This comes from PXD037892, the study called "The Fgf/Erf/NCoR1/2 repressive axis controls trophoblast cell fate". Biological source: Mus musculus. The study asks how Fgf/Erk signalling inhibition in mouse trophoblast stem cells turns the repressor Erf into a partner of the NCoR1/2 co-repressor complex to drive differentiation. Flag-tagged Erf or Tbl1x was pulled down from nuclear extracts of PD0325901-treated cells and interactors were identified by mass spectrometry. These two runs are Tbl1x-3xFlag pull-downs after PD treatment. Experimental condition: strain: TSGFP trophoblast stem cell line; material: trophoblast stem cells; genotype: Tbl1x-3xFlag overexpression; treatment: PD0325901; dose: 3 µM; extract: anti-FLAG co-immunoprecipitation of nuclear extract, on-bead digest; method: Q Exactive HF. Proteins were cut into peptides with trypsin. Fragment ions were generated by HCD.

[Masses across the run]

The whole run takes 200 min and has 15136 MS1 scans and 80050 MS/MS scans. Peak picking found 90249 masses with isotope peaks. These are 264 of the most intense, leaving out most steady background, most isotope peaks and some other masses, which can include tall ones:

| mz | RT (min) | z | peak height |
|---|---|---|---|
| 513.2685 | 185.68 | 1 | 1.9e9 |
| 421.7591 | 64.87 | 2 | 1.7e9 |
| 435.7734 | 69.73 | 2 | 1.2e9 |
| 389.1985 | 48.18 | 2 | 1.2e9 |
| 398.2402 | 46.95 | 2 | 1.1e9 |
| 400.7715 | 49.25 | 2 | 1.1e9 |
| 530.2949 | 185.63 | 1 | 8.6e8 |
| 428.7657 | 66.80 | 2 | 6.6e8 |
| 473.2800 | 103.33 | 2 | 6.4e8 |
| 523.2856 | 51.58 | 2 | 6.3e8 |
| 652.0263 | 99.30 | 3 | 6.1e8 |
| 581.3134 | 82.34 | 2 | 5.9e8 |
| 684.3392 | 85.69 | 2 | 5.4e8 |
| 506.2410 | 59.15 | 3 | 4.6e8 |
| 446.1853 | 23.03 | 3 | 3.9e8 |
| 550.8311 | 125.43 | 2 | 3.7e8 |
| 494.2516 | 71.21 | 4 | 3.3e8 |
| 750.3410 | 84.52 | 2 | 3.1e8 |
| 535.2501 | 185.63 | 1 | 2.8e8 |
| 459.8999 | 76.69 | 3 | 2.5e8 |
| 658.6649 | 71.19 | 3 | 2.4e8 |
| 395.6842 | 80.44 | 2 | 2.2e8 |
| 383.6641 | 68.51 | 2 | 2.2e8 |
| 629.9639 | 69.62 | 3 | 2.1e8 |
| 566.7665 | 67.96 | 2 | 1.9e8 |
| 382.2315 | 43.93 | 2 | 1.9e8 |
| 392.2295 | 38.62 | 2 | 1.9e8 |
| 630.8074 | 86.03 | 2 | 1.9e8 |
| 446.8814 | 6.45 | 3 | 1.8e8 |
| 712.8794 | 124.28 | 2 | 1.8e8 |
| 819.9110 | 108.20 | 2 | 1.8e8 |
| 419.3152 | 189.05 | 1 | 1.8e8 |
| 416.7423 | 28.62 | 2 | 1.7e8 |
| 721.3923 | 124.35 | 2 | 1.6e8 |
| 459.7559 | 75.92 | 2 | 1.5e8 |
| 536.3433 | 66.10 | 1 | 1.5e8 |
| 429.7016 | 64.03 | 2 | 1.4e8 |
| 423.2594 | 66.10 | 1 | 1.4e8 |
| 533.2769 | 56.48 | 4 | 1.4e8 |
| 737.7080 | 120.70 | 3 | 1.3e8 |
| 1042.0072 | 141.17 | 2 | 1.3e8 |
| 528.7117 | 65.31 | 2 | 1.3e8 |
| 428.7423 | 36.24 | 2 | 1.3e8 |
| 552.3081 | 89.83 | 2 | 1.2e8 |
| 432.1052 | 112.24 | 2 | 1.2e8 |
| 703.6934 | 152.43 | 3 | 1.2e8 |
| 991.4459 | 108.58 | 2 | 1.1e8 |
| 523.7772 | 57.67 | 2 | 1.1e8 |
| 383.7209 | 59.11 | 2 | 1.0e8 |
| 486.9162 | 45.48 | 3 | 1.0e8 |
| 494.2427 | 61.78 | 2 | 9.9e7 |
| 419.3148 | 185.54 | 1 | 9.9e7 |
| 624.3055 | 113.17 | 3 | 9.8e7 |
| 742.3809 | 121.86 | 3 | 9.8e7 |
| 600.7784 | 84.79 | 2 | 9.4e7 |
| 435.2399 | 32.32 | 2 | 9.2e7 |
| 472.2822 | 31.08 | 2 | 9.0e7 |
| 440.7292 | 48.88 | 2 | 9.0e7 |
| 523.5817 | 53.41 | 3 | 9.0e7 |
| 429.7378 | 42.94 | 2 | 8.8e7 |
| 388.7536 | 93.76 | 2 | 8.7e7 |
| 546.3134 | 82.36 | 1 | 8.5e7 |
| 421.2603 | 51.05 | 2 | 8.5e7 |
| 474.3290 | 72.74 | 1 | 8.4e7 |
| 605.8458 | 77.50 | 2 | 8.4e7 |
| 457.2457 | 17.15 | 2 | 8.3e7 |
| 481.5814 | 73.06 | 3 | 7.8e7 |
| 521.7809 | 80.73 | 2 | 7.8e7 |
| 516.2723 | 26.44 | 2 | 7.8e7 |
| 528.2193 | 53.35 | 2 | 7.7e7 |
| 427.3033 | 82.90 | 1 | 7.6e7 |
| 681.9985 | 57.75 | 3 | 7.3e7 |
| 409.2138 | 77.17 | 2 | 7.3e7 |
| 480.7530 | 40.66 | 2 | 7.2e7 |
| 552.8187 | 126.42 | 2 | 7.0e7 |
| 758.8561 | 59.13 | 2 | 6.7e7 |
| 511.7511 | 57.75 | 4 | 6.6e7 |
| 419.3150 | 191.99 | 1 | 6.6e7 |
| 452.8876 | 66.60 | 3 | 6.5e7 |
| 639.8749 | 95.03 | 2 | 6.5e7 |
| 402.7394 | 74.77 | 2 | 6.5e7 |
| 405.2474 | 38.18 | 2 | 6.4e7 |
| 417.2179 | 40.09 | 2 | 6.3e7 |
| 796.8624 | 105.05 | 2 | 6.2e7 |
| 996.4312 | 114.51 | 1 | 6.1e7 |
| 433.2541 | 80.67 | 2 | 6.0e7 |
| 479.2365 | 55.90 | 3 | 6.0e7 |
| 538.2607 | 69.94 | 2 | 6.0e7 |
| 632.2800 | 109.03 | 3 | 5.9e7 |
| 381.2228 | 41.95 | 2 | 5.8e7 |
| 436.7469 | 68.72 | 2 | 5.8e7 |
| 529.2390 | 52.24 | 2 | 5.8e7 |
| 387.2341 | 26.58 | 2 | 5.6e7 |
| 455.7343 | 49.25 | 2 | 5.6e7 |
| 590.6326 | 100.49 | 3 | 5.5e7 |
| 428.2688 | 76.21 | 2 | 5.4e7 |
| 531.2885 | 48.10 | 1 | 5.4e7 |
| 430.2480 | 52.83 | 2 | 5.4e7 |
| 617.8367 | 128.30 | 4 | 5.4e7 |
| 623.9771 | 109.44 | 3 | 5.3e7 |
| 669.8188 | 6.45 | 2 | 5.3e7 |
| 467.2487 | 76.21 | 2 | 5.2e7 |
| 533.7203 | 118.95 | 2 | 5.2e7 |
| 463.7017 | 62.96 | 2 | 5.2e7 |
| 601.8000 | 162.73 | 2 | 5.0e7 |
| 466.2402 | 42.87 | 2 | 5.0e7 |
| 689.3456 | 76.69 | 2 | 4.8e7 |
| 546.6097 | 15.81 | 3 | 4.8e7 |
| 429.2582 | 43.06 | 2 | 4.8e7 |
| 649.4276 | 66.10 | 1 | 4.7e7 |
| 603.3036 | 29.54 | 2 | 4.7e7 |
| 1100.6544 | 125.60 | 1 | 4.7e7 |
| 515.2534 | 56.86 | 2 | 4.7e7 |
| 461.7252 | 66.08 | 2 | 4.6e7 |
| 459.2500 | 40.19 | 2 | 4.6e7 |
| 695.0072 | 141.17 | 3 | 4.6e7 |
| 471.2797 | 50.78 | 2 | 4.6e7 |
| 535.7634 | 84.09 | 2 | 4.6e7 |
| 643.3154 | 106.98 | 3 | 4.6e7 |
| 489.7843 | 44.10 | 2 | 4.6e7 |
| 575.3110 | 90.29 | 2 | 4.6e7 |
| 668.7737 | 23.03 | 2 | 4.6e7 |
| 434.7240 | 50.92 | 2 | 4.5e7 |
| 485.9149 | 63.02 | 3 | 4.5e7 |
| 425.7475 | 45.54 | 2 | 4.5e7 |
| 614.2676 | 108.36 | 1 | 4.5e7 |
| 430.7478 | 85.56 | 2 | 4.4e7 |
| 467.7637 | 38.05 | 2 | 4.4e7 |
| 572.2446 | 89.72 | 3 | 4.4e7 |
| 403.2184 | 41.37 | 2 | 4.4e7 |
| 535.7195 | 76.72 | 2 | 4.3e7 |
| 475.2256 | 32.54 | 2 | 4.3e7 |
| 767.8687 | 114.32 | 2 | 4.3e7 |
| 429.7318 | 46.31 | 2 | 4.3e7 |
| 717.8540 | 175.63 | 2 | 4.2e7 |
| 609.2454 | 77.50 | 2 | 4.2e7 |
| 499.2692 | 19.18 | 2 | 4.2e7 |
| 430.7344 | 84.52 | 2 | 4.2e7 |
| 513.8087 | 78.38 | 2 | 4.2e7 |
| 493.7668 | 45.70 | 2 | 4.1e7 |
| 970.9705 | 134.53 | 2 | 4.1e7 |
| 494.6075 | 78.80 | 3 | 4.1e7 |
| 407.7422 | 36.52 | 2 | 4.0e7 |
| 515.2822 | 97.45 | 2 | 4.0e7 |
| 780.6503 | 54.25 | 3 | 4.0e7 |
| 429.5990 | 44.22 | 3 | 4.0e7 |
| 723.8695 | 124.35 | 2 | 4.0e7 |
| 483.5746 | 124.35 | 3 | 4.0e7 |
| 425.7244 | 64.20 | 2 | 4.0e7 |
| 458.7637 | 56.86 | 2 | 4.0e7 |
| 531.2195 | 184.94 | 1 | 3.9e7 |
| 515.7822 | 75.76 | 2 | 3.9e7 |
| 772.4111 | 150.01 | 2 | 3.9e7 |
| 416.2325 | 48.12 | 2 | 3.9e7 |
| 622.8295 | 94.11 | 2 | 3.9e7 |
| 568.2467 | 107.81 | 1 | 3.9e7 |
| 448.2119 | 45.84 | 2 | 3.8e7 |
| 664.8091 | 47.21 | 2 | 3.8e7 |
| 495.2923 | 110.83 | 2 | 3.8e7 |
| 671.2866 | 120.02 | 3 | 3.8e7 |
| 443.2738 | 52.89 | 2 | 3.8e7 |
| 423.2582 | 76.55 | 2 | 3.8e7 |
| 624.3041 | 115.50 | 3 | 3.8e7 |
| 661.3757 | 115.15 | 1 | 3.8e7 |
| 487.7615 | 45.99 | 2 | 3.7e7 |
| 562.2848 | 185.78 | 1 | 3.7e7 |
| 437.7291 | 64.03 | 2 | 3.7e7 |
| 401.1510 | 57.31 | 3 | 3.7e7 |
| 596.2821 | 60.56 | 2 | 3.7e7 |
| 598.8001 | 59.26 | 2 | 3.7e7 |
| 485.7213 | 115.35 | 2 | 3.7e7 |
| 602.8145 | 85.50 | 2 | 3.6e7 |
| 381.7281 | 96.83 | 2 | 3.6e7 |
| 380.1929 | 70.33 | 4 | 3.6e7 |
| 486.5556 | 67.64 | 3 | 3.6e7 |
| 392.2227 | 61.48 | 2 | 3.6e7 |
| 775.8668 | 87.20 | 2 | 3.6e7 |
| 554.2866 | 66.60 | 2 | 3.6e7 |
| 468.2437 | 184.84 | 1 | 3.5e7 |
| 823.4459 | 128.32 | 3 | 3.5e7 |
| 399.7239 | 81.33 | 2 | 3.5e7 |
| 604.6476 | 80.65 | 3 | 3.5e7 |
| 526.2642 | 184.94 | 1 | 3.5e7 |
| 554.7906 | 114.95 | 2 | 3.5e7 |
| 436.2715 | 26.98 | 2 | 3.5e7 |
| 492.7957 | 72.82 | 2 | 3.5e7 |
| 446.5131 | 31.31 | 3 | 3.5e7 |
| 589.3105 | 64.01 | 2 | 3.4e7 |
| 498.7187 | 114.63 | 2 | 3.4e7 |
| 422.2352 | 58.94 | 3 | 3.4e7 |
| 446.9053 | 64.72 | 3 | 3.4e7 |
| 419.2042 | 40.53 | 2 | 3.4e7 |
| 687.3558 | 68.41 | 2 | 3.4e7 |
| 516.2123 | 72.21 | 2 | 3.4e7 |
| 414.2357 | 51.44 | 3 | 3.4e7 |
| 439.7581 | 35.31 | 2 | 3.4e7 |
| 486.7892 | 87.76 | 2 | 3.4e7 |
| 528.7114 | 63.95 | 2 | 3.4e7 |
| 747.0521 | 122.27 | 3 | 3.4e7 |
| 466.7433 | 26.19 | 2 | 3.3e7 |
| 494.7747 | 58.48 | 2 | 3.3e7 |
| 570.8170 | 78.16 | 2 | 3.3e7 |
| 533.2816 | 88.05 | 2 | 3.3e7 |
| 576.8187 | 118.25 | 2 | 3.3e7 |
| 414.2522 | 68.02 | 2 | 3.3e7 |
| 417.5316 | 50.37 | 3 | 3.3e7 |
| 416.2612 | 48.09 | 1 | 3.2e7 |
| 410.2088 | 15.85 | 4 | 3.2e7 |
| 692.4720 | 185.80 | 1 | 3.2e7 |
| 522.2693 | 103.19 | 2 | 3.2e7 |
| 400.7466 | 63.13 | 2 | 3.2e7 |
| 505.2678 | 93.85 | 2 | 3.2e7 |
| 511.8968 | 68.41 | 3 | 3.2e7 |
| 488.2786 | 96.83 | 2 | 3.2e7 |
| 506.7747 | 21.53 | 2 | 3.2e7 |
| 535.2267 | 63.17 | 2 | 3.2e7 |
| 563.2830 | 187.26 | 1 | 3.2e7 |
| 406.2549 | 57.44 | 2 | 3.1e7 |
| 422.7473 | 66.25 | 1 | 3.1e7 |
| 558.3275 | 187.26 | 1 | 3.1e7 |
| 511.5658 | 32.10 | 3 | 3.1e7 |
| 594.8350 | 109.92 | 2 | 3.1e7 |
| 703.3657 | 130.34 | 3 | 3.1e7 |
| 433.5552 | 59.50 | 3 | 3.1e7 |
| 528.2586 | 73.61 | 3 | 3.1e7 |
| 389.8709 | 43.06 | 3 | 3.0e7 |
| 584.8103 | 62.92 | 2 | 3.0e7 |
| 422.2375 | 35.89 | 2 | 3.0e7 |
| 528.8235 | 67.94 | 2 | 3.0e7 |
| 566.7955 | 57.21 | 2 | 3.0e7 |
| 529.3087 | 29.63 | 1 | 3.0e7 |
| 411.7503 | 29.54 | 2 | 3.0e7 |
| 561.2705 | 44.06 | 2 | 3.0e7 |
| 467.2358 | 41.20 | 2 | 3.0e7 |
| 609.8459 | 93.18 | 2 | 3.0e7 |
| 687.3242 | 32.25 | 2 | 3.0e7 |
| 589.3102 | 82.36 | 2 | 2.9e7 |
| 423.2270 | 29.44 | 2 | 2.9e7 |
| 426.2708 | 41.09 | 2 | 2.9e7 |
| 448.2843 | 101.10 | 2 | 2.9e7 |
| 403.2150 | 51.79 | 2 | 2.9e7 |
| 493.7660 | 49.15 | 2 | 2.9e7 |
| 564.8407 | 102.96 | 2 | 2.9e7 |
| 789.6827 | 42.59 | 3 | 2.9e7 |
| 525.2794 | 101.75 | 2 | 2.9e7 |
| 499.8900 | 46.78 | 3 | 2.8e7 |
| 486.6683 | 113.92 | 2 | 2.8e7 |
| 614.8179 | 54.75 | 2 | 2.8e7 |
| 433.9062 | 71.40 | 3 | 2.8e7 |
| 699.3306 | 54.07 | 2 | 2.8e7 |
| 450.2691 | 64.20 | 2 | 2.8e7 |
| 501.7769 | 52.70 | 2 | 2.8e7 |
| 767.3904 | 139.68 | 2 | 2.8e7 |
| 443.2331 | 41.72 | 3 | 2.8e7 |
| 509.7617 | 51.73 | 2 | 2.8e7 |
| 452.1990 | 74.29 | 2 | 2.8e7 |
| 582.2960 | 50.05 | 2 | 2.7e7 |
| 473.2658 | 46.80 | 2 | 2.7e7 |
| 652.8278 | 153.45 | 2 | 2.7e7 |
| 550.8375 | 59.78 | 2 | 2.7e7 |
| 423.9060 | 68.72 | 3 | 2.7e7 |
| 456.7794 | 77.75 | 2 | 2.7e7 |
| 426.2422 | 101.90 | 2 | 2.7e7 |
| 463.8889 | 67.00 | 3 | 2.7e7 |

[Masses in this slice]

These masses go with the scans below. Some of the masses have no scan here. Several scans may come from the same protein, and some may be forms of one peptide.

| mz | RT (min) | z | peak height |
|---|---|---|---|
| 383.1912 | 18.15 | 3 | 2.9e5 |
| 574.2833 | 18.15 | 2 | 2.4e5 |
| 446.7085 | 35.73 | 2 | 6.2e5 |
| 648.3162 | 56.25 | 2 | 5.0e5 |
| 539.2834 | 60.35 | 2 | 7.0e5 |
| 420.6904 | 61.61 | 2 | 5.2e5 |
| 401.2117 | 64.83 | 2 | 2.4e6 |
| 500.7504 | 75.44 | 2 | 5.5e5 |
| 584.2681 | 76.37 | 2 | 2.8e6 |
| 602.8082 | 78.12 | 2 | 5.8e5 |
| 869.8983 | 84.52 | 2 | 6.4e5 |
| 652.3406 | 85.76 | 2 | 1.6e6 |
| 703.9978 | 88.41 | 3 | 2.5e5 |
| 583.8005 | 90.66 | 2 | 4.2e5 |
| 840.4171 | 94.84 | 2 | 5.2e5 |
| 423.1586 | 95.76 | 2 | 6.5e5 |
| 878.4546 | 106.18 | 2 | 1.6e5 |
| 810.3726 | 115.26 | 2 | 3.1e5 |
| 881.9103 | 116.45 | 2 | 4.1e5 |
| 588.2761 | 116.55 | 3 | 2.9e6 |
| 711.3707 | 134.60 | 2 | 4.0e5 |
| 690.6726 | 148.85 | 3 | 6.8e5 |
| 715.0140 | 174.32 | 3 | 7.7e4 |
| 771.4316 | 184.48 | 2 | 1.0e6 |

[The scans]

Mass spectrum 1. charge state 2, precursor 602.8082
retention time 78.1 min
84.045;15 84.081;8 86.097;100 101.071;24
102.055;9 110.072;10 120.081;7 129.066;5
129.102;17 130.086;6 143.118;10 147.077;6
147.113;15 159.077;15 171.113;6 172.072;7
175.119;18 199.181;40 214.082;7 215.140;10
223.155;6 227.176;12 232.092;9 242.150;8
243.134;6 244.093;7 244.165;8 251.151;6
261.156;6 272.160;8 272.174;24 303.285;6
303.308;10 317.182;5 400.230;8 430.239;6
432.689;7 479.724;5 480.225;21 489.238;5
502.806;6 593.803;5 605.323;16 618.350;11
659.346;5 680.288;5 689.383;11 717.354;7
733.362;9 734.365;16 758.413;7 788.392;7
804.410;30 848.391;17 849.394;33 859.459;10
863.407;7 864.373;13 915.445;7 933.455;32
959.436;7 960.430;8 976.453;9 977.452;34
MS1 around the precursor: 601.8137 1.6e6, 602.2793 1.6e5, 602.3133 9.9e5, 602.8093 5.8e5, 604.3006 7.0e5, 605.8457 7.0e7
Candidates:
1. TGLEDATEQIK (0.99)
From: PMS1 homolog 1, mismatch repair system component (Pms1, Q8K119)
Peak labels: 86.097: imm. L/I, 933.455: y8, 804.410: y7, 101.071: imm. Q, 129.102: y1-18, 147.113: y1, 159.077: b2, 84.045: imm. E-18, 689.383: y6, 618.350: y5, 102.055: imm. E, 244.165: a3, 272.160: b3, 84.081: imm. K-17, 915.445: y8-18, 130.086: y1-17, 593.803: precursor-18(2+)
Looks chimeric with: ILQDEGFQPR (2+, m/z 601.81): 175.119: y1, 227.176: b2, 272.174: y2, 400.230: y3, 733.362: y6, 848.391: y7, 976.453: y8

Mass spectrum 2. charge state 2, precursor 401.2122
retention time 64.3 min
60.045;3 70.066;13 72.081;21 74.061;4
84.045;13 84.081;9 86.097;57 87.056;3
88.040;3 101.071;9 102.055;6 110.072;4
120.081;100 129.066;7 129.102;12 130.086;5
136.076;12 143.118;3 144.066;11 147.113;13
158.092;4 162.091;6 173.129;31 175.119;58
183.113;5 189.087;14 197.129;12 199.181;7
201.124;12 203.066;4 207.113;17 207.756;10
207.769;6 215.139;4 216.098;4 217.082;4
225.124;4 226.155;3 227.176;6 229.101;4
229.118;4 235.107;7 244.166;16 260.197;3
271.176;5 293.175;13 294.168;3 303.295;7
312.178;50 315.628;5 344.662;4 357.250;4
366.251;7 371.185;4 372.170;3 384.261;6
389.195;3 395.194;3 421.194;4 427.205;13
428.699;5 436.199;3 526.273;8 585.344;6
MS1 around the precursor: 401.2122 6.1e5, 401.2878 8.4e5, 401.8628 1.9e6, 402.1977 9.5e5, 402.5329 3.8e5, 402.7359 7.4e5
Candidates:
1. DTPMLPK (0.85)
2. another sequence or form (0.15)
From: Transcriptional regulator ATRX (Atrx, Q61687)
Peak labels: 86.097: imm. L/I, 244.166: y2, 189.087: a2, 293.175: y5(2+), 147.113: y1, 70.066: imm. P, 129.102: y1-18, 84.081: imm. K-17, 585.344: y5, 130.086: y1-17, 217.082: b2, 74.061: imm. T, 357.250: y3, 88.040: a1, 226.155: y2-18

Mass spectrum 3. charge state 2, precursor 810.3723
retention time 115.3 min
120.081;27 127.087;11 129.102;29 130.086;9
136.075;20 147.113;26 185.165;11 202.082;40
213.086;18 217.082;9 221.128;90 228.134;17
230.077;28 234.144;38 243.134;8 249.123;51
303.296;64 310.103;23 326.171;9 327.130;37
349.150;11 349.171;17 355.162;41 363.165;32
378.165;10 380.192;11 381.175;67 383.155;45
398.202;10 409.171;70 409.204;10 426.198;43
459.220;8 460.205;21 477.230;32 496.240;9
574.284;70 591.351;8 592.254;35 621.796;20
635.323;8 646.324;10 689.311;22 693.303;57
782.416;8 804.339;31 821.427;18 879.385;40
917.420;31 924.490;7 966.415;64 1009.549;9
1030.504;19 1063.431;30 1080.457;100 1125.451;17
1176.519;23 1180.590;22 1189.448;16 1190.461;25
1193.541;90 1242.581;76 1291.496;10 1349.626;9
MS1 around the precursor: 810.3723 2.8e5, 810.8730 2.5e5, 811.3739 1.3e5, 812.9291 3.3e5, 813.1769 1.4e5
Candidates:
1. TFEPDLLDDPNSEK (0.99)
From: Transcriptional regulator ATRX (Atrx, Q61687)
Peak labels: 221.128: a2, 1242.581: y11, 574.284: y5, 249.123: b2, 327.130: internal-DPN, 477.230: y4, 804.339: y7, 917.420: y8, 129.102: y1-18, 120.081: imm. F, 147.113: y1, 689.311: y6, 460.205: y4-17, 621.796: y11(2+), 1030.504: y9, 378.165: b3, 130.086: y1-17, 326.171: internal-PDL, 459.220: y4-18

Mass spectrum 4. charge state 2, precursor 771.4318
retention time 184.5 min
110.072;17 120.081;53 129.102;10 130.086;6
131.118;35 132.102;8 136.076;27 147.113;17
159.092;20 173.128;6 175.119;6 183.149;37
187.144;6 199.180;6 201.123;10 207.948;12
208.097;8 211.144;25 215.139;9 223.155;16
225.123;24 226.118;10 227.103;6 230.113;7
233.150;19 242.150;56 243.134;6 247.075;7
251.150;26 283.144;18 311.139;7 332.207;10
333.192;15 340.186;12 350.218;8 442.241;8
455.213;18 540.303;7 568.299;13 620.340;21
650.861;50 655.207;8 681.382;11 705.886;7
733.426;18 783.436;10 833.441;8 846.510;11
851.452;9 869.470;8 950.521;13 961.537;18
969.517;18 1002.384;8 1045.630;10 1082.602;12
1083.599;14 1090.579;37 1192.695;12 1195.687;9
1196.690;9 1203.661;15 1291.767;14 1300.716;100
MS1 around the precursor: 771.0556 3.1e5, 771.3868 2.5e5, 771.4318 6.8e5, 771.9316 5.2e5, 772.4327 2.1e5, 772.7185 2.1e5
Candidates:
1. IQPLEDIISTVWK (0.99)
From: Transcriptional regulator ATRX (Atrx, Q61687)
Peak labels: 1300.716: y11, 242.150: b2, 650.861: y11(2+), 1090.579: y9, 225.123: b2-17, 620.340: y5, 159.092: imm. W, 455.213: internal-PLED, 961.537: y8, 733.426: y6, 147.113: y1, 333.192: y2, 1203.661: y10, 568.299: internal-PLEDI, 340.186: internal-PLE, 846.510: y7, 681.382: internal-PLEDII, 129.102: y1-18, 705.886: y12-18(2+), 130.086: y1-17

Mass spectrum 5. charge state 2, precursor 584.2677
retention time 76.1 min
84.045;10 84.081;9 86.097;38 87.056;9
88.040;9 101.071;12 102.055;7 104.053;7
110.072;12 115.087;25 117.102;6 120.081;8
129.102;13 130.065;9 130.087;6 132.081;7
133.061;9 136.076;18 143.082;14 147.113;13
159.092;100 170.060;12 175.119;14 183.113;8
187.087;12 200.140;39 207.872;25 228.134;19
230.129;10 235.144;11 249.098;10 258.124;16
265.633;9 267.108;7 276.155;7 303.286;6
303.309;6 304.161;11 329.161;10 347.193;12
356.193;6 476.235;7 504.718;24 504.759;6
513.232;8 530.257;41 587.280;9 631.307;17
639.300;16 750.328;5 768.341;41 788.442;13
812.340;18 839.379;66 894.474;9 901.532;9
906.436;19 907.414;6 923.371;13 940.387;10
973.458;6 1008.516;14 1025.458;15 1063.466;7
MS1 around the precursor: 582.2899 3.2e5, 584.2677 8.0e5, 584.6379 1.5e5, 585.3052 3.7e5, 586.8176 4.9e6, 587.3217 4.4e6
Candidates:
1. AAWAEYEAEK (0.99)
From: Transcriptional regulator ATRX (Atrx, Q61687)
Peak labels: 159.092: imm. W, 839.379: y7, 768.341: y6, 115.087: a2, 504.718: y8-17(2+), 136.076: imm. Y, 639.300: y5, 258.124: internal-AW, 1025.458: y8, 143.082: b2, 147.113: y1, 129.102: y1-18, 347.193: y3, 329.161: b3, 84.045: imm. E-18, 230.129: internal-AW-28, 84.081: imm. K-17, 513.232: y8(2+), 476.235: y4, 102.055: imm. E, 276.155: y2, 130.087: y1-17, 750.328: y6-18

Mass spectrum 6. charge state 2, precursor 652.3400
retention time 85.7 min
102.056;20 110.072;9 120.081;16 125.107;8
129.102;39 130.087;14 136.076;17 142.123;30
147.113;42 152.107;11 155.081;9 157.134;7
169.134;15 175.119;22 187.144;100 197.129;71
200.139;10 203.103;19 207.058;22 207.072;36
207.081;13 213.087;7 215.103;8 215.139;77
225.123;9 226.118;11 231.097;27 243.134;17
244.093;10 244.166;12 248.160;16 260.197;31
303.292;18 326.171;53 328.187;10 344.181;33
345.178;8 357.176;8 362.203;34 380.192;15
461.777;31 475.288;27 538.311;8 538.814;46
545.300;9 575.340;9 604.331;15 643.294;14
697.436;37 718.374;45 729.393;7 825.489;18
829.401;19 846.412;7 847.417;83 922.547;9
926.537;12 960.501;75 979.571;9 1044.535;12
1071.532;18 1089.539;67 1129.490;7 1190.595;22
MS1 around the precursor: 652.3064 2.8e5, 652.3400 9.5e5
Candidates:
1. LTELENELNTK (0.99)
From: Afadin (Afdn, Q9QZQ1)
Peak labels: 187.144: a2, 847.417: y7, 215.139: b2, 960.501: y8, 197.129: b2-18, 1089.539: y9, 326.171: b3-18, 718.374: y6, 147.113: y1, 129.102: y1-18, 362.203: y3, 344.181: b3, 475.288: y4, 231.097: internal-TE, 1190.595: y10, 102.056: imm. E, 203.103: internal-TE-28, 829.401: b7, 1071.532: y9-18, 243.134: internal-EL, 248.160: y2, 604.331: y5, 130.087: y1-17, 244.093: internal-EN, 225.123: internal-EL-18, 357.176: internal-LEN, 345.178: y3-17, 213.087: internal-TE-18
Looks chimeric with: VEPGPGAPAAVLAR (2+, m/z 652.87): 175.119: y1, 697.436: y7, 825.489: y9, 922.547: y10, 979.571: y11

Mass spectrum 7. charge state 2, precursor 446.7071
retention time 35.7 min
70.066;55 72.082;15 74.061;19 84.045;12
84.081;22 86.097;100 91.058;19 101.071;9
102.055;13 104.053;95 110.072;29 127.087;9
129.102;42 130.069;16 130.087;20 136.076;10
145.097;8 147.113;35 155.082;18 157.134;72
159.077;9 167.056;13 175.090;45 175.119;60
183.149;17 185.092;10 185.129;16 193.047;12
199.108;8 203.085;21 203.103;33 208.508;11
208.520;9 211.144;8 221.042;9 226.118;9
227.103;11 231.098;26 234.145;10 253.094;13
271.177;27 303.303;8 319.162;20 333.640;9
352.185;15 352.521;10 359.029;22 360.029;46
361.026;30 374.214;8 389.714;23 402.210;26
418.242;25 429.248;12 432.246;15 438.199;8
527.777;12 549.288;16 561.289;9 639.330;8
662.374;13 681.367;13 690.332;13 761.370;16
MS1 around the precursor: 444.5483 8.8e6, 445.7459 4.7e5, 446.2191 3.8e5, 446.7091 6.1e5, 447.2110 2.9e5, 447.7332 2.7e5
Candidates:
1. MAEEIGDK (0.99)
From: Transcriptional regulator ATRX (Atrx, Q61687)
Peak labels: 86.097: imm. L/I, 104.053: imm. M, 175.090: a2, 129.102: y1-18, 147.113: y1, 84.081: imm. K-17, 203.085: b2, 130.087: y1-17, 319.162: y3, 761.370: y7, 432.246: y4, 690.332: y6, 102.055: imm. E, 84.045: imm. E-18, 561.289: y5, 438.199: precursor-17(2+)

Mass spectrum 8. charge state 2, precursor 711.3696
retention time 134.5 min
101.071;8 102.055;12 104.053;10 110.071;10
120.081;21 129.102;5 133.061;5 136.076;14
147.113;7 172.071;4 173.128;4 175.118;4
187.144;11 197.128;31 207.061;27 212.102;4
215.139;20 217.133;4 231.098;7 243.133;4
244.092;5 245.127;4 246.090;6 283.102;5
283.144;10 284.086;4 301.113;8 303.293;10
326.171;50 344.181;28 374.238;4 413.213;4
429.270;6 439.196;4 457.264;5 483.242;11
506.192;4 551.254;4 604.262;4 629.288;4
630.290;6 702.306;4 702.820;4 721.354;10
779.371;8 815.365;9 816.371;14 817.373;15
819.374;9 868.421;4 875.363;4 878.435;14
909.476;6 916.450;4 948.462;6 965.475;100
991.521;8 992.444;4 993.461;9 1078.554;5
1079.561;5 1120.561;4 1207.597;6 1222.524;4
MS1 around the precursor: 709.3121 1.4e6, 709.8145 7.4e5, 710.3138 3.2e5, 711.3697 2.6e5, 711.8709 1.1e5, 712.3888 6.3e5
Candidates:
1. ITEIPFSMENLK (0.99)
From: PMS1 homolog 1, mismatch repair system component (Pms1, Q8K119)
Peak labels: 965.475: y8, 326.171: b3-18, 197.128: b2-18, 344.181: b3, 120.081: imm. F, 215.139: b2, 102.055: imm. E, 187.144: a2, 483.242: y8(2+), 104.053: imm. M, 721.354: y6, 231.098: internal-TE, 147.113: y1, 429.270: a4, 1207.597: y10, 129.102: y1-18, 1079.561: y9 isotope, 457.264: b4, 1078.554: y9, 244.092: internal-EN, 245.127: internal-PF, 868.421: y7, 217.133: internal-PF-28, 243.133: internal-EI, 374.238: y3

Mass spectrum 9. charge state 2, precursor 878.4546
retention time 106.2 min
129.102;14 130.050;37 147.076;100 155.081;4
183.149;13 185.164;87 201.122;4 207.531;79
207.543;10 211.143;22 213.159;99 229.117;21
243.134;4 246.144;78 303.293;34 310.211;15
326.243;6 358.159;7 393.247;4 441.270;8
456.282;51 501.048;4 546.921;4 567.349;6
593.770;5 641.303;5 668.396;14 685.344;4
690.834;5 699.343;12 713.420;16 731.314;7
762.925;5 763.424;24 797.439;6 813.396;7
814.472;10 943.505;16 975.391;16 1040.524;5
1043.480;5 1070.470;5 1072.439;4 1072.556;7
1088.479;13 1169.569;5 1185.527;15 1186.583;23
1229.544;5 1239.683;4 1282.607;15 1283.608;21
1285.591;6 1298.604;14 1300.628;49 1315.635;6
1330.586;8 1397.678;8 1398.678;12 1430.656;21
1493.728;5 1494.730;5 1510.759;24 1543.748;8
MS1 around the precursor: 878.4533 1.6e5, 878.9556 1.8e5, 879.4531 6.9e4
Candidates:
1. LVLDENEETKEPLVQ (0.99)
From: Transcriptional regulator ATRX (Atrx, Q61687)
Peak labels: 147.076: y1, 213.159: b2, 185.164: a2, 246.144: y2, 456.282: y4, 1300.628: b11, 130.050: y1-17, 1510.759: b13, 1186.583: y10, 211.143: internal-PL, 229.117: y2-17, 1283.608: b11-17, 1430.656: y12, 713.420: y6, 943.505: y8, 1282.607: b11-18, 310.211: internal-PLV, 1298.604: y11-17, 183.149: internal-PL-28, 1398.678: b12 isotope, 699.343: b12(2+), 814.472: y7, 441.270: b4, 1397.678: b12, 1543.748: y13, 358.159: internal-LDE, 1072.556: y9, 813.396: b7, 1315.635: y11, 326.243: b3, 797.439: y7-17, 1494.730: b13-17 isotope, 1493.728: b13-17, 1043.480: b9, 690.834: b12-17(2+), 1169.569: y10-17

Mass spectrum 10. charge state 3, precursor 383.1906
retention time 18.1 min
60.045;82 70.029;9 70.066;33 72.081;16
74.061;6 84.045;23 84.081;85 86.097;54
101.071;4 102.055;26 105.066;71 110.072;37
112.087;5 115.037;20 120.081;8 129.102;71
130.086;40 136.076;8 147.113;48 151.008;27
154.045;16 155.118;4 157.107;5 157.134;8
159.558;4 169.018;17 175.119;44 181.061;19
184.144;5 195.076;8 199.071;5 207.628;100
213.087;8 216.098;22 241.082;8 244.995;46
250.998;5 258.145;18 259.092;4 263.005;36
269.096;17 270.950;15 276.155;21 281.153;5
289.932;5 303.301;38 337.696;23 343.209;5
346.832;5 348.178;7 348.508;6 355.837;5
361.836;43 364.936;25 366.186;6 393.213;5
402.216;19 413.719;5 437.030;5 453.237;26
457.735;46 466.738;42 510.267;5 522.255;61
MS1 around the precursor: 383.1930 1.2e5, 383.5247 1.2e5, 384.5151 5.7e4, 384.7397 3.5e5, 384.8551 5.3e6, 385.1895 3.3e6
Candidates:
1. SQEELREEK (0.99)
From: Afadin (Afdn, Q9QZQ1)
Peak labels: 84.081: imm. K-17, 60.045: a1, 129.102: y1-18, 522.255: y8-17(2+), 86.097: imm. L/I, 147.113: y1, 457.735: y7-18(2+), 466.738: y7(2+), 130.086: y1-17, 102.055: imm. E, 337.696: y5(2+), 84.045: imm. E-18, 216.098: b2, 276.155: y2, 402.216: y6(2+), 258.145: y2-18, 74.061: y1(2+), 281.153: y4(2+), 393.213: y6-18(2+), 199.071: b2-17, 112.087: imm. R-17, 101.071: imm. Q

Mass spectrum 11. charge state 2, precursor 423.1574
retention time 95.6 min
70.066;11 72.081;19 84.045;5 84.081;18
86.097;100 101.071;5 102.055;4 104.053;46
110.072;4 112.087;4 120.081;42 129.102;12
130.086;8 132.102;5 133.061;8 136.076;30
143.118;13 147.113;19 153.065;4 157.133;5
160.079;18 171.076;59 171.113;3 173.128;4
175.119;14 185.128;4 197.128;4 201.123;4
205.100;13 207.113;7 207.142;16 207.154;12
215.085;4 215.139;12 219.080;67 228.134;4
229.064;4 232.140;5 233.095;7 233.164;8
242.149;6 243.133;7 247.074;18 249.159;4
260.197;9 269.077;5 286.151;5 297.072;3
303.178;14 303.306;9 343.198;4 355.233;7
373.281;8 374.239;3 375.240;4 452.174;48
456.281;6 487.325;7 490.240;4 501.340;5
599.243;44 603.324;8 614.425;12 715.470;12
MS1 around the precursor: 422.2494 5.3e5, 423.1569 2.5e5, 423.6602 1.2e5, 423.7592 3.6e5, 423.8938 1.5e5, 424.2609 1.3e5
Candidates:
1. DMFC(+45.99)AGR (0.99)
From: T-complex protein 1 subunit eta (Cct7, P80313)
Peak labels: 219.080: a2, 452.174: y4, 104.053: imm. M, 599.243: y5, 120.081: imm. F, 247.074: b2, 175.119: y1, 303.178: y3, 232.140: y2, 286.151: y3-17, 229.064: b2-18, 112.087: imm. R-17

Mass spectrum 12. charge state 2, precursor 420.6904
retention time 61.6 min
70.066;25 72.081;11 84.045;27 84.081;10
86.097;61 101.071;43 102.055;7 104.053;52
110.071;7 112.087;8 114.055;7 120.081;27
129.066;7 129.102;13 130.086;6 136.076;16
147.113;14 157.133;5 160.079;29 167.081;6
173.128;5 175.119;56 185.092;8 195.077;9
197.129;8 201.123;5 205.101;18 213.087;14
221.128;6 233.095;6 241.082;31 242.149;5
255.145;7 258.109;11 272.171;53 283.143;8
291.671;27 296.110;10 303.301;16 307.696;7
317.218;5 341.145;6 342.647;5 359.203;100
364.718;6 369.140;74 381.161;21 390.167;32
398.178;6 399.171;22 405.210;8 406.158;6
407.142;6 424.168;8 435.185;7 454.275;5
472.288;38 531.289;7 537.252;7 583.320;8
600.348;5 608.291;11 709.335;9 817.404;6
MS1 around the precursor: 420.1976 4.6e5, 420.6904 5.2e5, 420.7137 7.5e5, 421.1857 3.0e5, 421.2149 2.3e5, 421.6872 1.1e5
Candidates:
1. MTAIQC(+45.99)K (0.99)
From: Transcriptional regulator ATRX (Atrx, Q61687)
Peak labels: 86.097: imm. L/I, 104.053: imm. M, 101.071: imm. Q, 84.045: imm. Q-17, 205.101: a2, 147.113: y1, 129.102: y1-18, 608.291: y5, 296.110: y2, 84.081: imm. K-17, 709.335: y6, 424.168: y3, 537.252: y4, 407.142: y3-17, 130.086: y1-17, 406.158: y3-18, 233.095: b2

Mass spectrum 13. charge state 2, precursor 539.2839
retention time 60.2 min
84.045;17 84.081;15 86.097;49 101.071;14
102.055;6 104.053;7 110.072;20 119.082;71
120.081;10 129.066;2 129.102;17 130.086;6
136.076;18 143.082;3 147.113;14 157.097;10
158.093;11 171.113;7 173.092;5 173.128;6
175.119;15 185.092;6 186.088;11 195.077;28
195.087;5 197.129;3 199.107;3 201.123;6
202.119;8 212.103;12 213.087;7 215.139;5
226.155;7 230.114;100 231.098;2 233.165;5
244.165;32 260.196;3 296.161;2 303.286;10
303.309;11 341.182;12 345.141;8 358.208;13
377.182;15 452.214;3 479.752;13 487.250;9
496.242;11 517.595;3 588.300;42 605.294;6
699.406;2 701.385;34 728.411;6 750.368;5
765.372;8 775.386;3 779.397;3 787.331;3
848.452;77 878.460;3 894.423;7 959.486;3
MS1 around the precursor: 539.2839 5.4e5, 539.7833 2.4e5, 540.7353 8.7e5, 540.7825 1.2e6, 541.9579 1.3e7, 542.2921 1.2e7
Candidates:
1. TQFLTENPK (0.99)
From: PMS1 homolog 1, mismatch repair system component (Pms1, Q8K119)
Peak labels: 230.114: b2, 848.452: y7, 86.097: imm. L/I, 588.300: y5, 701.385: y6, 244.165: y2, 129.102: y1-18, 84.045: imm. E-18, 377.182: b3, 84.081: imm. K-17, 147.113: y1, 101.071: imm. Q, 358.208: y3, 479.752: y8-18(2+), 212.103: b2-18, 341.182: y3-17, 120.081: imm. F, 487.250: y4, 345.141: internal-TEN, 202.119: a2, 226.155: y2-18, 213.087: b2-17, 102.055: imm. E, 130.086: y1-17, 215.139: internal-LT, 959.486: y8-17, 197.129: internal-LT-18, 231.098: internal-TE

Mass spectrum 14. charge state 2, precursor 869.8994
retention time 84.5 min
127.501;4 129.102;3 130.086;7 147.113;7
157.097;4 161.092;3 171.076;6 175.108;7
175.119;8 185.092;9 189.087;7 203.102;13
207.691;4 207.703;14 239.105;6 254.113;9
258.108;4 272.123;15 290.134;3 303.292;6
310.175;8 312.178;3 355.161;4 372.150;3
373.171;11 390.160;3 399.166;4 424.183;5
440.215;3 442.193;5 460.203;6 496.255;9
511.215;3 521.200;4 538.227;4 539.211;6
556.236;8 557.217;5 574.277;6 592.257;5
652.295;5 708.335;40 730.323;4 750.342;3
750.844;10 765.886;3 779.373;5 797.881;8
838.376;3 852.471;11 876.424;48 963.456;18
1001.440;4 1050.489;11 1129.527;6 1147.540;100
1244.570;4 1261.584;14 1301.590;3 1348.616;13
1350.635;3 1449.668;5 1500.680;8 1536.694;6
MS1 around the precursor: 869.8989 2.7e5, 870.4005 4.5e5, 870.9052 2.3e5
Candidates:
1. TTSTSNPSSPAPDWYK (0.99)
From: Transcriptional regulator ATRX (Atrx, Q61687)
Peak labels: 1147.540: y10, 876.424: y7, 708.335: y5, 963.456: y8, 272.123: b3-18, 1261.584: y11, 203.102: b2, 1348.616: y12, 1050.489: y9, 373.171: b4-18, 185.092: b2-18, 496.255: y3, 310.175: y2, 189.087: internal-TS, 130.086: y1-17, 175.108: a2, 147.113: y1, 1536.694: y14, 171.076: internal-TS-18, 574.277: y10(2+), 1129.527: y10-18, 460.203: b5-18, 592.257: b6, 779.373: y6, 1449.668: y13, 399.166: internal-PDW, 730.323: internal-PAPDWY, 390.160: internal-STSN, 290.134: b3, 440.215: internal-PSSPA, 161.092: internal-TS-28, 129.102: y1-18

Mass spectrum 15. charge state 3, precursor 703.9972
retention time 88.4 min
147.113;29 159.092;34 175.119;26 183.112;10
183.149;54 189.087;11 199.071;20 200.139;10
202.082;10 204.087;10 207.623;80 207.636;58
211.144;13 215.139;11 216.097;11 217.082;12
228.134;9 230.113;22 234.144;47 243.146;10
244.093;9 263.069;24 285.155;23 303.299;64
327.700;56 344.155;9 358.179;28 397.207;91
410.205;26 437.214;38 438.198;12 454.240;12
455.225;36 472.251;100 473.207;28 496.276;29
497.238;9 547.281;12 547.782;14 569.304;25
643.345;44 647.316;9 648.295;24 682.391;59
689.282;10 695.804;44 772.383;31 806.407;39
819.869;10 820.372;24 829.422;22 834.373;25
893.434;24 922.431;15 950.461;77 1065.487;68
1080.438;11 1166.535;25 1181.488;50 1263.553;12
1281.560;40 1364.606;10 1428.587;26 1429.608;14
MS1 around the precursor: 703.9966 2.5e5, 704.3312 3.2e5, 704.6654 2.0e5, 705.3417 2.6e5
Candidates: unknown

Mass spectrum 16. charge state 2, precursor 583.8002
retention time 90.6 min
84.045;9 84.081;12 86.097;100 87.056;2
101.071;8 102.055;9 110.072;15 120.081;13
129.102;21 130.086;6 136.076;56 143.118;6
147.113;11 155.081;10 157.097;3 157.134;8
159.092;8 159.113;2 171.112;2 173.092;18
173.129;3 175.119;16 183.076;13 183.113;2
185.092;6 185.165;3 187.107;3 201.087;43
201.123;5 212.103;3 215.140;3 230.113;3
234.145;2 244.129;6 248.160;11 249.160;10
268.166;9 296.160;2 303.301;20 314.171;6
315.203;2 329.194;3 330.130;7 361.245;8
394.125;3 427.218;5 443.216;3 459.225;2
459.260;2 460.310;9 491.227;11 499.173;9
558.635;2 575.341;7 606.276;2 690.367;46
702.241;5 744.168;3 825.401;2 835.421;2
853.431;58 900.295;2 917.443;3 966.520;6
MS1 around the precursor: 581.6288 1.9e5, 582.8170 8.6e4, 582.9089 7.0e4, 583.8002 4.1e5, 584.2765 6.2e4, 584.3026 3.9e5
Candidates:
1. EAIYN(+0.98)DVLTK (0.99)
From: Transcriptional regulator ATRX (Atrx, Q61687)
Peak labels: 86.097: imm. L/I, 853.431: y7, 136.076: imm. Y, 690.367: y6, 201.087: b2, 129.102: y1-18, 173.092: a2, 183.076: b2-18, 84.081: imm. K-17, 248.160: y2, 147.113: y1, 84.045: imm. E-18, 460.310: y4, 102.055: a1, 361.245: y3, 330.130: internal-N(+0.98)DV, 575.341: y5, 130.086: y1-17, 966.520: y8, 314.171: b3, 427.218: y7(2+), 215.140: internal-LT, 443.216: internal-N(+0.98)DVL, 394.125: internal-YN(+0.98)D, 296.160: b3-18, 835.421: y7-18, 459.225: b4-18

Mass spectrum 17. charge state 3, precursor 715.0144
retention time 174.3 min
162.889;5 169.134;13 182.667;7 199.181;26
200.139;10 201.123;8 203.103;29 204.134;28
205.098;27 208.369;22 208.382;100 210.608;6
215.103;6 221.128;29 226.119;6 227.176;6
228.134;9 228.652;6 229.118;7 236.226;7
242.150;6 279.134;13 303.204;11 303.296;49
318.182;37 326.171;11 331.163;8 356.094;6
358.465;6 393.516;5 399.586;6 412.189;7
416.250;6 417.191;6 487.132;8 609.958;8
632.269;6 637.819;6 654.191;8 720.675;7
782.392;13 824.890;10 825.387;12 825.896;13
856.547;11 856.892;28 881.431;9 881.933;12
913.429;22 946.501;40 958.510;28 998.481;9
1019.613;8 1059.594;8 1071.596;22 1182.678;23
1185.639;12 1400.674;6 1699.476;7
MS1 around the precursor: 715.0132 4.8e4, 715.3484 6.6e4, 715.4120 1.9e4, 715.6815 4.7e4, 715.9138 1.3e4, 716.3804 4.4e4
Candidates:
1. FGIIC(+45.99)M(+15.99)EDLIHEIYTVGK (0.99)
From: Large ribosomal subunit protein uL30 (Rpl7, P14148)
Peak labels: 946.501: y8, 318.182: b3, 856.892: y14(2+), 204.134: y2, 205.098: b2, 913.429: y15(2+), 825.896: y14-64(2+) 2nd isotope, 782.392: y13(2+), 825.387: y14-64(2+) isotope, 881.933: y15-64(2+) isotope, 303.204: y3, 824.890: y14-64(2+), 998.481: y17(2+), 881.431: y15-64(2+), 1059.594: y9

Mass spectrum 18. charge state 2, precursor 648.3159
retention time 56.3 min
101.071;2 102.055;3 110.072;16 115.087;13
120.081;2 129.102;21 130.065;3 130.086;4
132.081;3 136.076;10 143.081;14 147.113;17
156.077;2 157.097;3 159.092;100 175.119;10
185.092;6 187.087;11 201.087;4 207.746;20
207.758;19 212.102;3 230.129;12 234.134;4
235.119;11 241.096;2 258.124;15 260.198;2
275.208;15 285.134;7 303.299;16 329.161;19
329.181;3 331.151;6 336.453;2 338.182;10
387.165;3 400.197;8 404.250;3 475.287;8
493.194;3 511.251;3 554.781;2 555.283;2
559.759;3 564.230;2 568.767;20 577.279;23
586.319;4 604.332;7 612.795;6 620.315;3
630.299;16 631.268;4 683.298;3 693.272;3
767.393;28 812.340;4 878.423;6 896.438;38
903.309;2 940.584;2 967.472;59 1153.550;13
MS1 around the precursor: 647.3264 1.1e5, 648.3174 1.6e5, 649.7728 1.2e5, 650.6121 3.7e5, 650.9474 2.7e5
Compared with scan 5, this peptide measures about 128.10 Da heavier. The peaks in common include that scan's b2, b3 and y1. Moved by the same mass: scan 5's y2 to 404.250 (y3 here), y3 to 475.287 (y4 here), y4 to 604.332 (y5 here), y5 to 767.393 (y6 here), y6 to 896.438 (y7 here).
Candidates:
1. AAWAEYEAEKK (0.99)
From: Transcriptional regulator ATRX (Atrx, Q61687)
Peak labels: 159.092: imm. W, 967.472: y8, 896.438: y7, 767.393: y6, 577.279: y9(2+), 129.102: y1-18, 568.767: y9-17(2+), 329.161: b3, 147.113: y1, 258.124: internal-AW, 275.208: y2, 143.081: b2, 115.087: a2, 1153.550: y9, 230.129: internal-AW-28, 136.076: imm. Y, 475.287: y4, 400.197: b4, 604.332: y5, 612.795: y10(2+), 878.423: y7-18, 586.319: y5-18, 130.086: y1-17, 201.087: internal-AE, 404.250: y3, 102.055: imm. E, 493.194: internal-AEYE, 387.165: internal-WAE, 329.181: internal-AEK

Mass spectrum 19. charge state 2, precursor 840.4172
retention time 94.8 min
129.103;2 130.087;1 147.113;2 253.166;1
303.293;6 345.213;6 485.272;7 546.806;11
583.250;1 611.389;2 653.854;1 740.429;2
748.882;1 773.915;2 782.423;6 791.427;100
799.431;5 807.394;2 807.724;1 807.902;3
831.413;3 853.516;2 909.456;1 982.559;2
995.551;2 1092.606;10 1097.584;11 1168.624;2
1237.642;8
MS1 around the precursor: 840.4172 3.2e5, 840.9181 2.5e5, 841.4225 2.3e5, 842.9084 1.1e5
Candidates:
1. LREVIEIEDAS(+79.97)PTK (0.99)
From: Transcriptional regulator ATRX (Atrx, Q61687)
Peak labels: 791.427: precursor-98(2+), 1097.584: b9, 1237.642: b11-98, 485.272: y5-98, 345.213: y3, 831.413: precursor-18(2+), 740.429: b6, 982.559: b8, 147.113: y1, 853.516: b7, 1168.624: b10, 611.389: b5, 129.103: y1-18, 583.250: y5, 130.087: y1-17, 253.166: b2-17

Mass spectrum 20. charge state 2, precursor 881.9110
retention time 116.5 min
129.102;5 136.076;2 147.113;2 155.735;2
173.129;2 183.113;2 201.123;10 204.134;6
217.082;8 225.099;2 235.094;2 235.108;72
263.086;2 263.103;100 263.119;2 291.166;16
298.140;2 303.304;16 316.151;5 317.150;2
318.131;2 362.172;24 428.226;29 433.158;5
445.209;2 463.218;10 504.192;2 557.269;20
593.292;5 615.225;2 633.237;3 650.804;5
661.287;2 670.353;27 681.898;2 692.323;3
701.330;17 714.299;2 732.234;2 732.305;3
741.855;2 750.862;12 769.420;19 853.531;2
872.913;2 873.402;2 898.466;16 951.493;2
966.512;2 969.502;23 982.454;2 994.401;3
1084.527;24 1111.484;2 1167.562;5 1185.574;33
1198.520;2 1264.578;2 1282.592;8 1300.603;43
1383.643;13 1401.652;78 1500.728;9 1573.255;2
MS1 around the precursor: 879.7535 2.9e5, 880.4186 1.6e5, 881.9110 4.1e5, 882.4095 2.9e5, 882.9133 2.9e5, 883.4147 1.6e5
Candidates:
1. DFVTDTDAEVLEHSGK (0.99)
From: Transcriptional regulator ATRX (Atrx, Q61687)
Peak labels: 263.103: b2, 1401.652: y13, 235.108: a2, 1300.603: y12, 1185.574: y11, 428.226: y4, 670.353: y6, 362.172: b3, 1084.527: y10, 969.502: y9, 557.269: y5, 769.420: y7, 701.330: y13(2+), 898.466: y8, 291.166: y3, 1383.643: y13-18, 750.862: y14(2+), 201.123: internal-VT, 463.218: b4, 1500.728: y14, 1282.592: y12-18, 217.082: internal-TD, 204.134: y2, 650.804: y12(2+), 316.151: internal-VTD, 593.292: y11(2+), 1167.562: y11-18, 433.158: internal-TDTD, 129.102: y1-18, 692.323: y13-18(2+), 994.401: b9, 298.140: internal-VTD-18, 872.913: precursor-18(2+), 873.402: precursor-17(2+), 173.129: internal-VT-28, 445.209: b4-18, 318.131: internal-TDT, 147.113: y1, 183.113: internal-VT-18, 741.855: y14-18(2+), 951.493: y9-18, 661.287: b6-18, 225.099: internal-HS

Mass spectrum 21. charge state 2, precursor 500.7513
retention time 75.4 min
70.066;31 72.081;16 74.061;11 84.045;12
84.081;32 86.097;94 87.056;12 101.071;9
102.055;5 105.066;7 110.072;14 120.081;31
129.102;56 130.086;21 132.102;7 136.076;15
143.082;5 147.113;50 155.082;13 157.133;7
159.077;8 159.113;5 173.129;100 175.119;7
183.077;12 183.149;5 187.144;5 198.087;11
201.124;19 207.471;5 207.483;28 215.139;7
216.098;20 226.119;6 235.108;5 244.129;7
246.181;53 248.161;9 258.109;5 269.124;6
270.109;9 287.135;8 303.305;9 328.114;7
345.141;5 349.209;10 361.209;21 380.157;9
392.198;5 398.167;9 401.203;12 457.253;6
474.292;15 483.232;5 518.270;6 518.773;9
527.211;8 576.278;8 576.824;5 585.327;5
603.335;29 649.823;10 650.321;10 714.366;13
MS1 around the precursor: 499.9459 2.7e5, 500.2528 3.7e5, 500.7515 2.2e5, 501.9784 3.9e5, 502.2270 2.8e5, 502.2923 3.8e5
Candidates:
1. (-17.03)-QASQELDVK (0.99)
From: Transcriptional regulator ATRX (Atrx, Q61687)
Peak labels: 86.097: imm. L/I, 129.102: y1-18, 246.181: y2, 147.113: y1, 84.081: imm. K-17, 603.335: y5, 361.209: y3, 130.086: y1-17, 216.098: internal-SQ, 72.081: imm. V, 474.292: y4, 155.082: a2, 714.366: y6-17, 401.203: y7-17(2+), 84.045: a1, 183.077: b2, 198.087: internal-SQ-18, 270.109: b3, 380.157: b4-18, 101.071: imm. Q, 398.167: b4, 527.211: b5, 287.135: internal-ASQ, 159.077: internal-AS, 269.124: internal-ASQ-18, 345.141: internal-SQE, 585.327: y5-18, 102.055: imm. E, 258.109: internal-QE

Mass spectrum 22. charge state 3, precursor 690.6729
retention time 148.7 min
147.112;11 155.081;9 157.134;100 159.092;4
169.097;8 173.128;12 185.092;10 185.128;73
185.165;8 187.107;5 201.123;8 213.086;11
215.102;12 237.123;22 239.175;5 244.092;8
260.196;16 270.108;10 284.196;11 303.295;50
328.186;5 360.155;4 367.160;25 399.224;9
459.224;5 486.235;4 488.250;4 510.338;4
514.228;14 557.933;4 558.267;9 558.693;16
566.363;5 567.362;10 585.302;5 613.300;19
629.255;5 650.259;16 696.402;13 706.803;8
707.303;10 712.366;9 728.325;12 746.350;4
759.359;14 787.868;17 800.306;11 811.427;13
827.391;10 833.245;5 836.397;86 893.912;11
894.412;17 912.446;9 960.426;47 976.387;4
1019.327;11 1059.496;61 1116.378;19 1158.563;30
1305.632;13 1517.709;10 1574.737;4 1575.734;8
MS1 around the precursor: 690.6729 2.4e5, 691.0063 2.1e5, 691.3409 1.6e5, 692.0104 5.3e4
Candidates:
1. ALVDPGPDFVVC(+45.99)DEGHILK (0.99)
From: Transcriptional regulator ATRX (Atrx, Q61687)
Peak labels: 157.134: a2, 836.397: y15(2+), 185.128: b2, 1059.496: y9, 960.426: y8, 1158.563: y10, 367.160: internal-DPGP, 613.300: internal-PGPDFV, 787.868: y14(2+), 894.412: y16(2+) isotope, 260.196: y2, 514.228: internal-PGPDF, 759.359: y13(2+), 1305.632: y11, 811.427: y7, 696.402: y6, 215.102: internal-VD, 213.086: internal-DP, 893.912: y16(2+), 284.196: b3, 147.112: y1, 827.391: y15-18(2+), 185.092: internal-DP-28, 567.362: y5, 270.108: internal-DPG, 1517.709: y13, 912.446: b9, 155.081: internal-PG, 399.224: b4, 1575.734: y14 isotope, 187.107: internal-VD-28, 328.186: internal-LVD, 459.224: internal-PDFV, 1574.737: y14, 510.338: y4, 360.155: internal-PDF

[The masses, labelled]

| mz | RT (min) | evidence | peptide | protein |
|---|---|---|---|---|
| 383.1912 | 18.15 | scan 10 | SQEELREEK | Afdn |
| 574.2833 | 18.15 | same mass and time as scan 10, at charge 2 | SQEELREEK | Afdn |
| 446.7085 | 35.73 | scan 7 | MAEEIGDK | Atrx |
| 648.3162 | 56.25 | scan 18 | AAWAEYEAEKK | Atrx |
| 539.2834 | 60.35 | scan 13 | TQFLTENPK | Pms1 |
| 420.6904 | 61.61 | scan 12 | MTAIQC(+45.99)K | Atrx |
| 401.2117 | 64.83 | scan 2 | DTPMLPK | Atrx |
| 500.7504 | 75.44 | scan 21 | (-17.03)-QASQELDVK | Atrx |
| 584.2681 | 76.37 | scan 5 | AAWAEYEAEK | Atrx |
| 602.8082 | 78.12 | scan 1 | TGLEDATEQIK | Pms1 |
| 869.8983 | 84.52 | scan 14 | TTSTSNPSSPAPDWYK | Atrx |
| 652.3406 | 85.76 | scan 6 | LTELENELNTK | Afdn |
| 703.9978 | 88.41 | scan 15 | unknown | - |
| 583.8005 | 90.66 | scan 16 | EAIYN(+0.98)DVLTK | Atrx |
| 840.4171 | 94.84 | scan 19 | LREVIEIEDAS(+79.97)PTK | Atrx |
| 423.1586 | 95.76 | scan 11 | DMFC(+45.99)AGR | Cct7 |
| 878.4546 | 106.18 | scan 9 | LVLDENEETKEPLVQ | Atrx |
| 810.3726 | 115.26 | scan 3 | TFEPDLLDDPNSEK | Atrx |
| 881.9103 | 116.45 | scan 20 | DFVTDTDAEVLEHSGK | Atrx |
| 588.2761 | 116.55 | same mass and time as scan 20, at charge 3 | DFVTDTDAEVLEHSGK | Atrx |
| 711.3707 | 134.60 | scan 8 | ITEIPFSMENLK | Pms1 |
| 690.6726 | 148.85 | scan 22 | ALVDPGPDFVVC(+45.99)DEGHILK | Atrx |
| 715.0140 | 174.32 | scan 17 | FGIIC(+45.99)M(+15.99)EDLIHEIYTVGK | Rpl7 |
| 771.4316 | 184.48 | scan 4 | IQPLEDIISTVWK | Atrx |

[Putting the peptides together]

- Scans 1, 8 and 13: 3 peptides of PMS1 homolog 1, mismatch repair system component (Pms1, Q8K119). These scans cover residues 574-593 and 681-692 of its 917 residues.
- Scans 2, 3, 4, 5, 7, 9, 12, 14, 16, 18, 19, 20, 21 and 22: 14 peptides of Transcriptional regulator ATRX (Atrx, Q61687). These scans cover residues 1502-1515, 1522-1536, 1692-1710, 1824-1830, 1971-2002, 2012-2019, 2192-2205, 2210-2216, 2256-2266, 2330-2342, 2360-2368 and 2371-2380 of its 2476 residues.
- Scans 6 and 10: 2 peptides of Afadin (Afdn, Q9QZQ1). These scans cover residues 1275-1283 and 1810-1820 of its 1820 residues.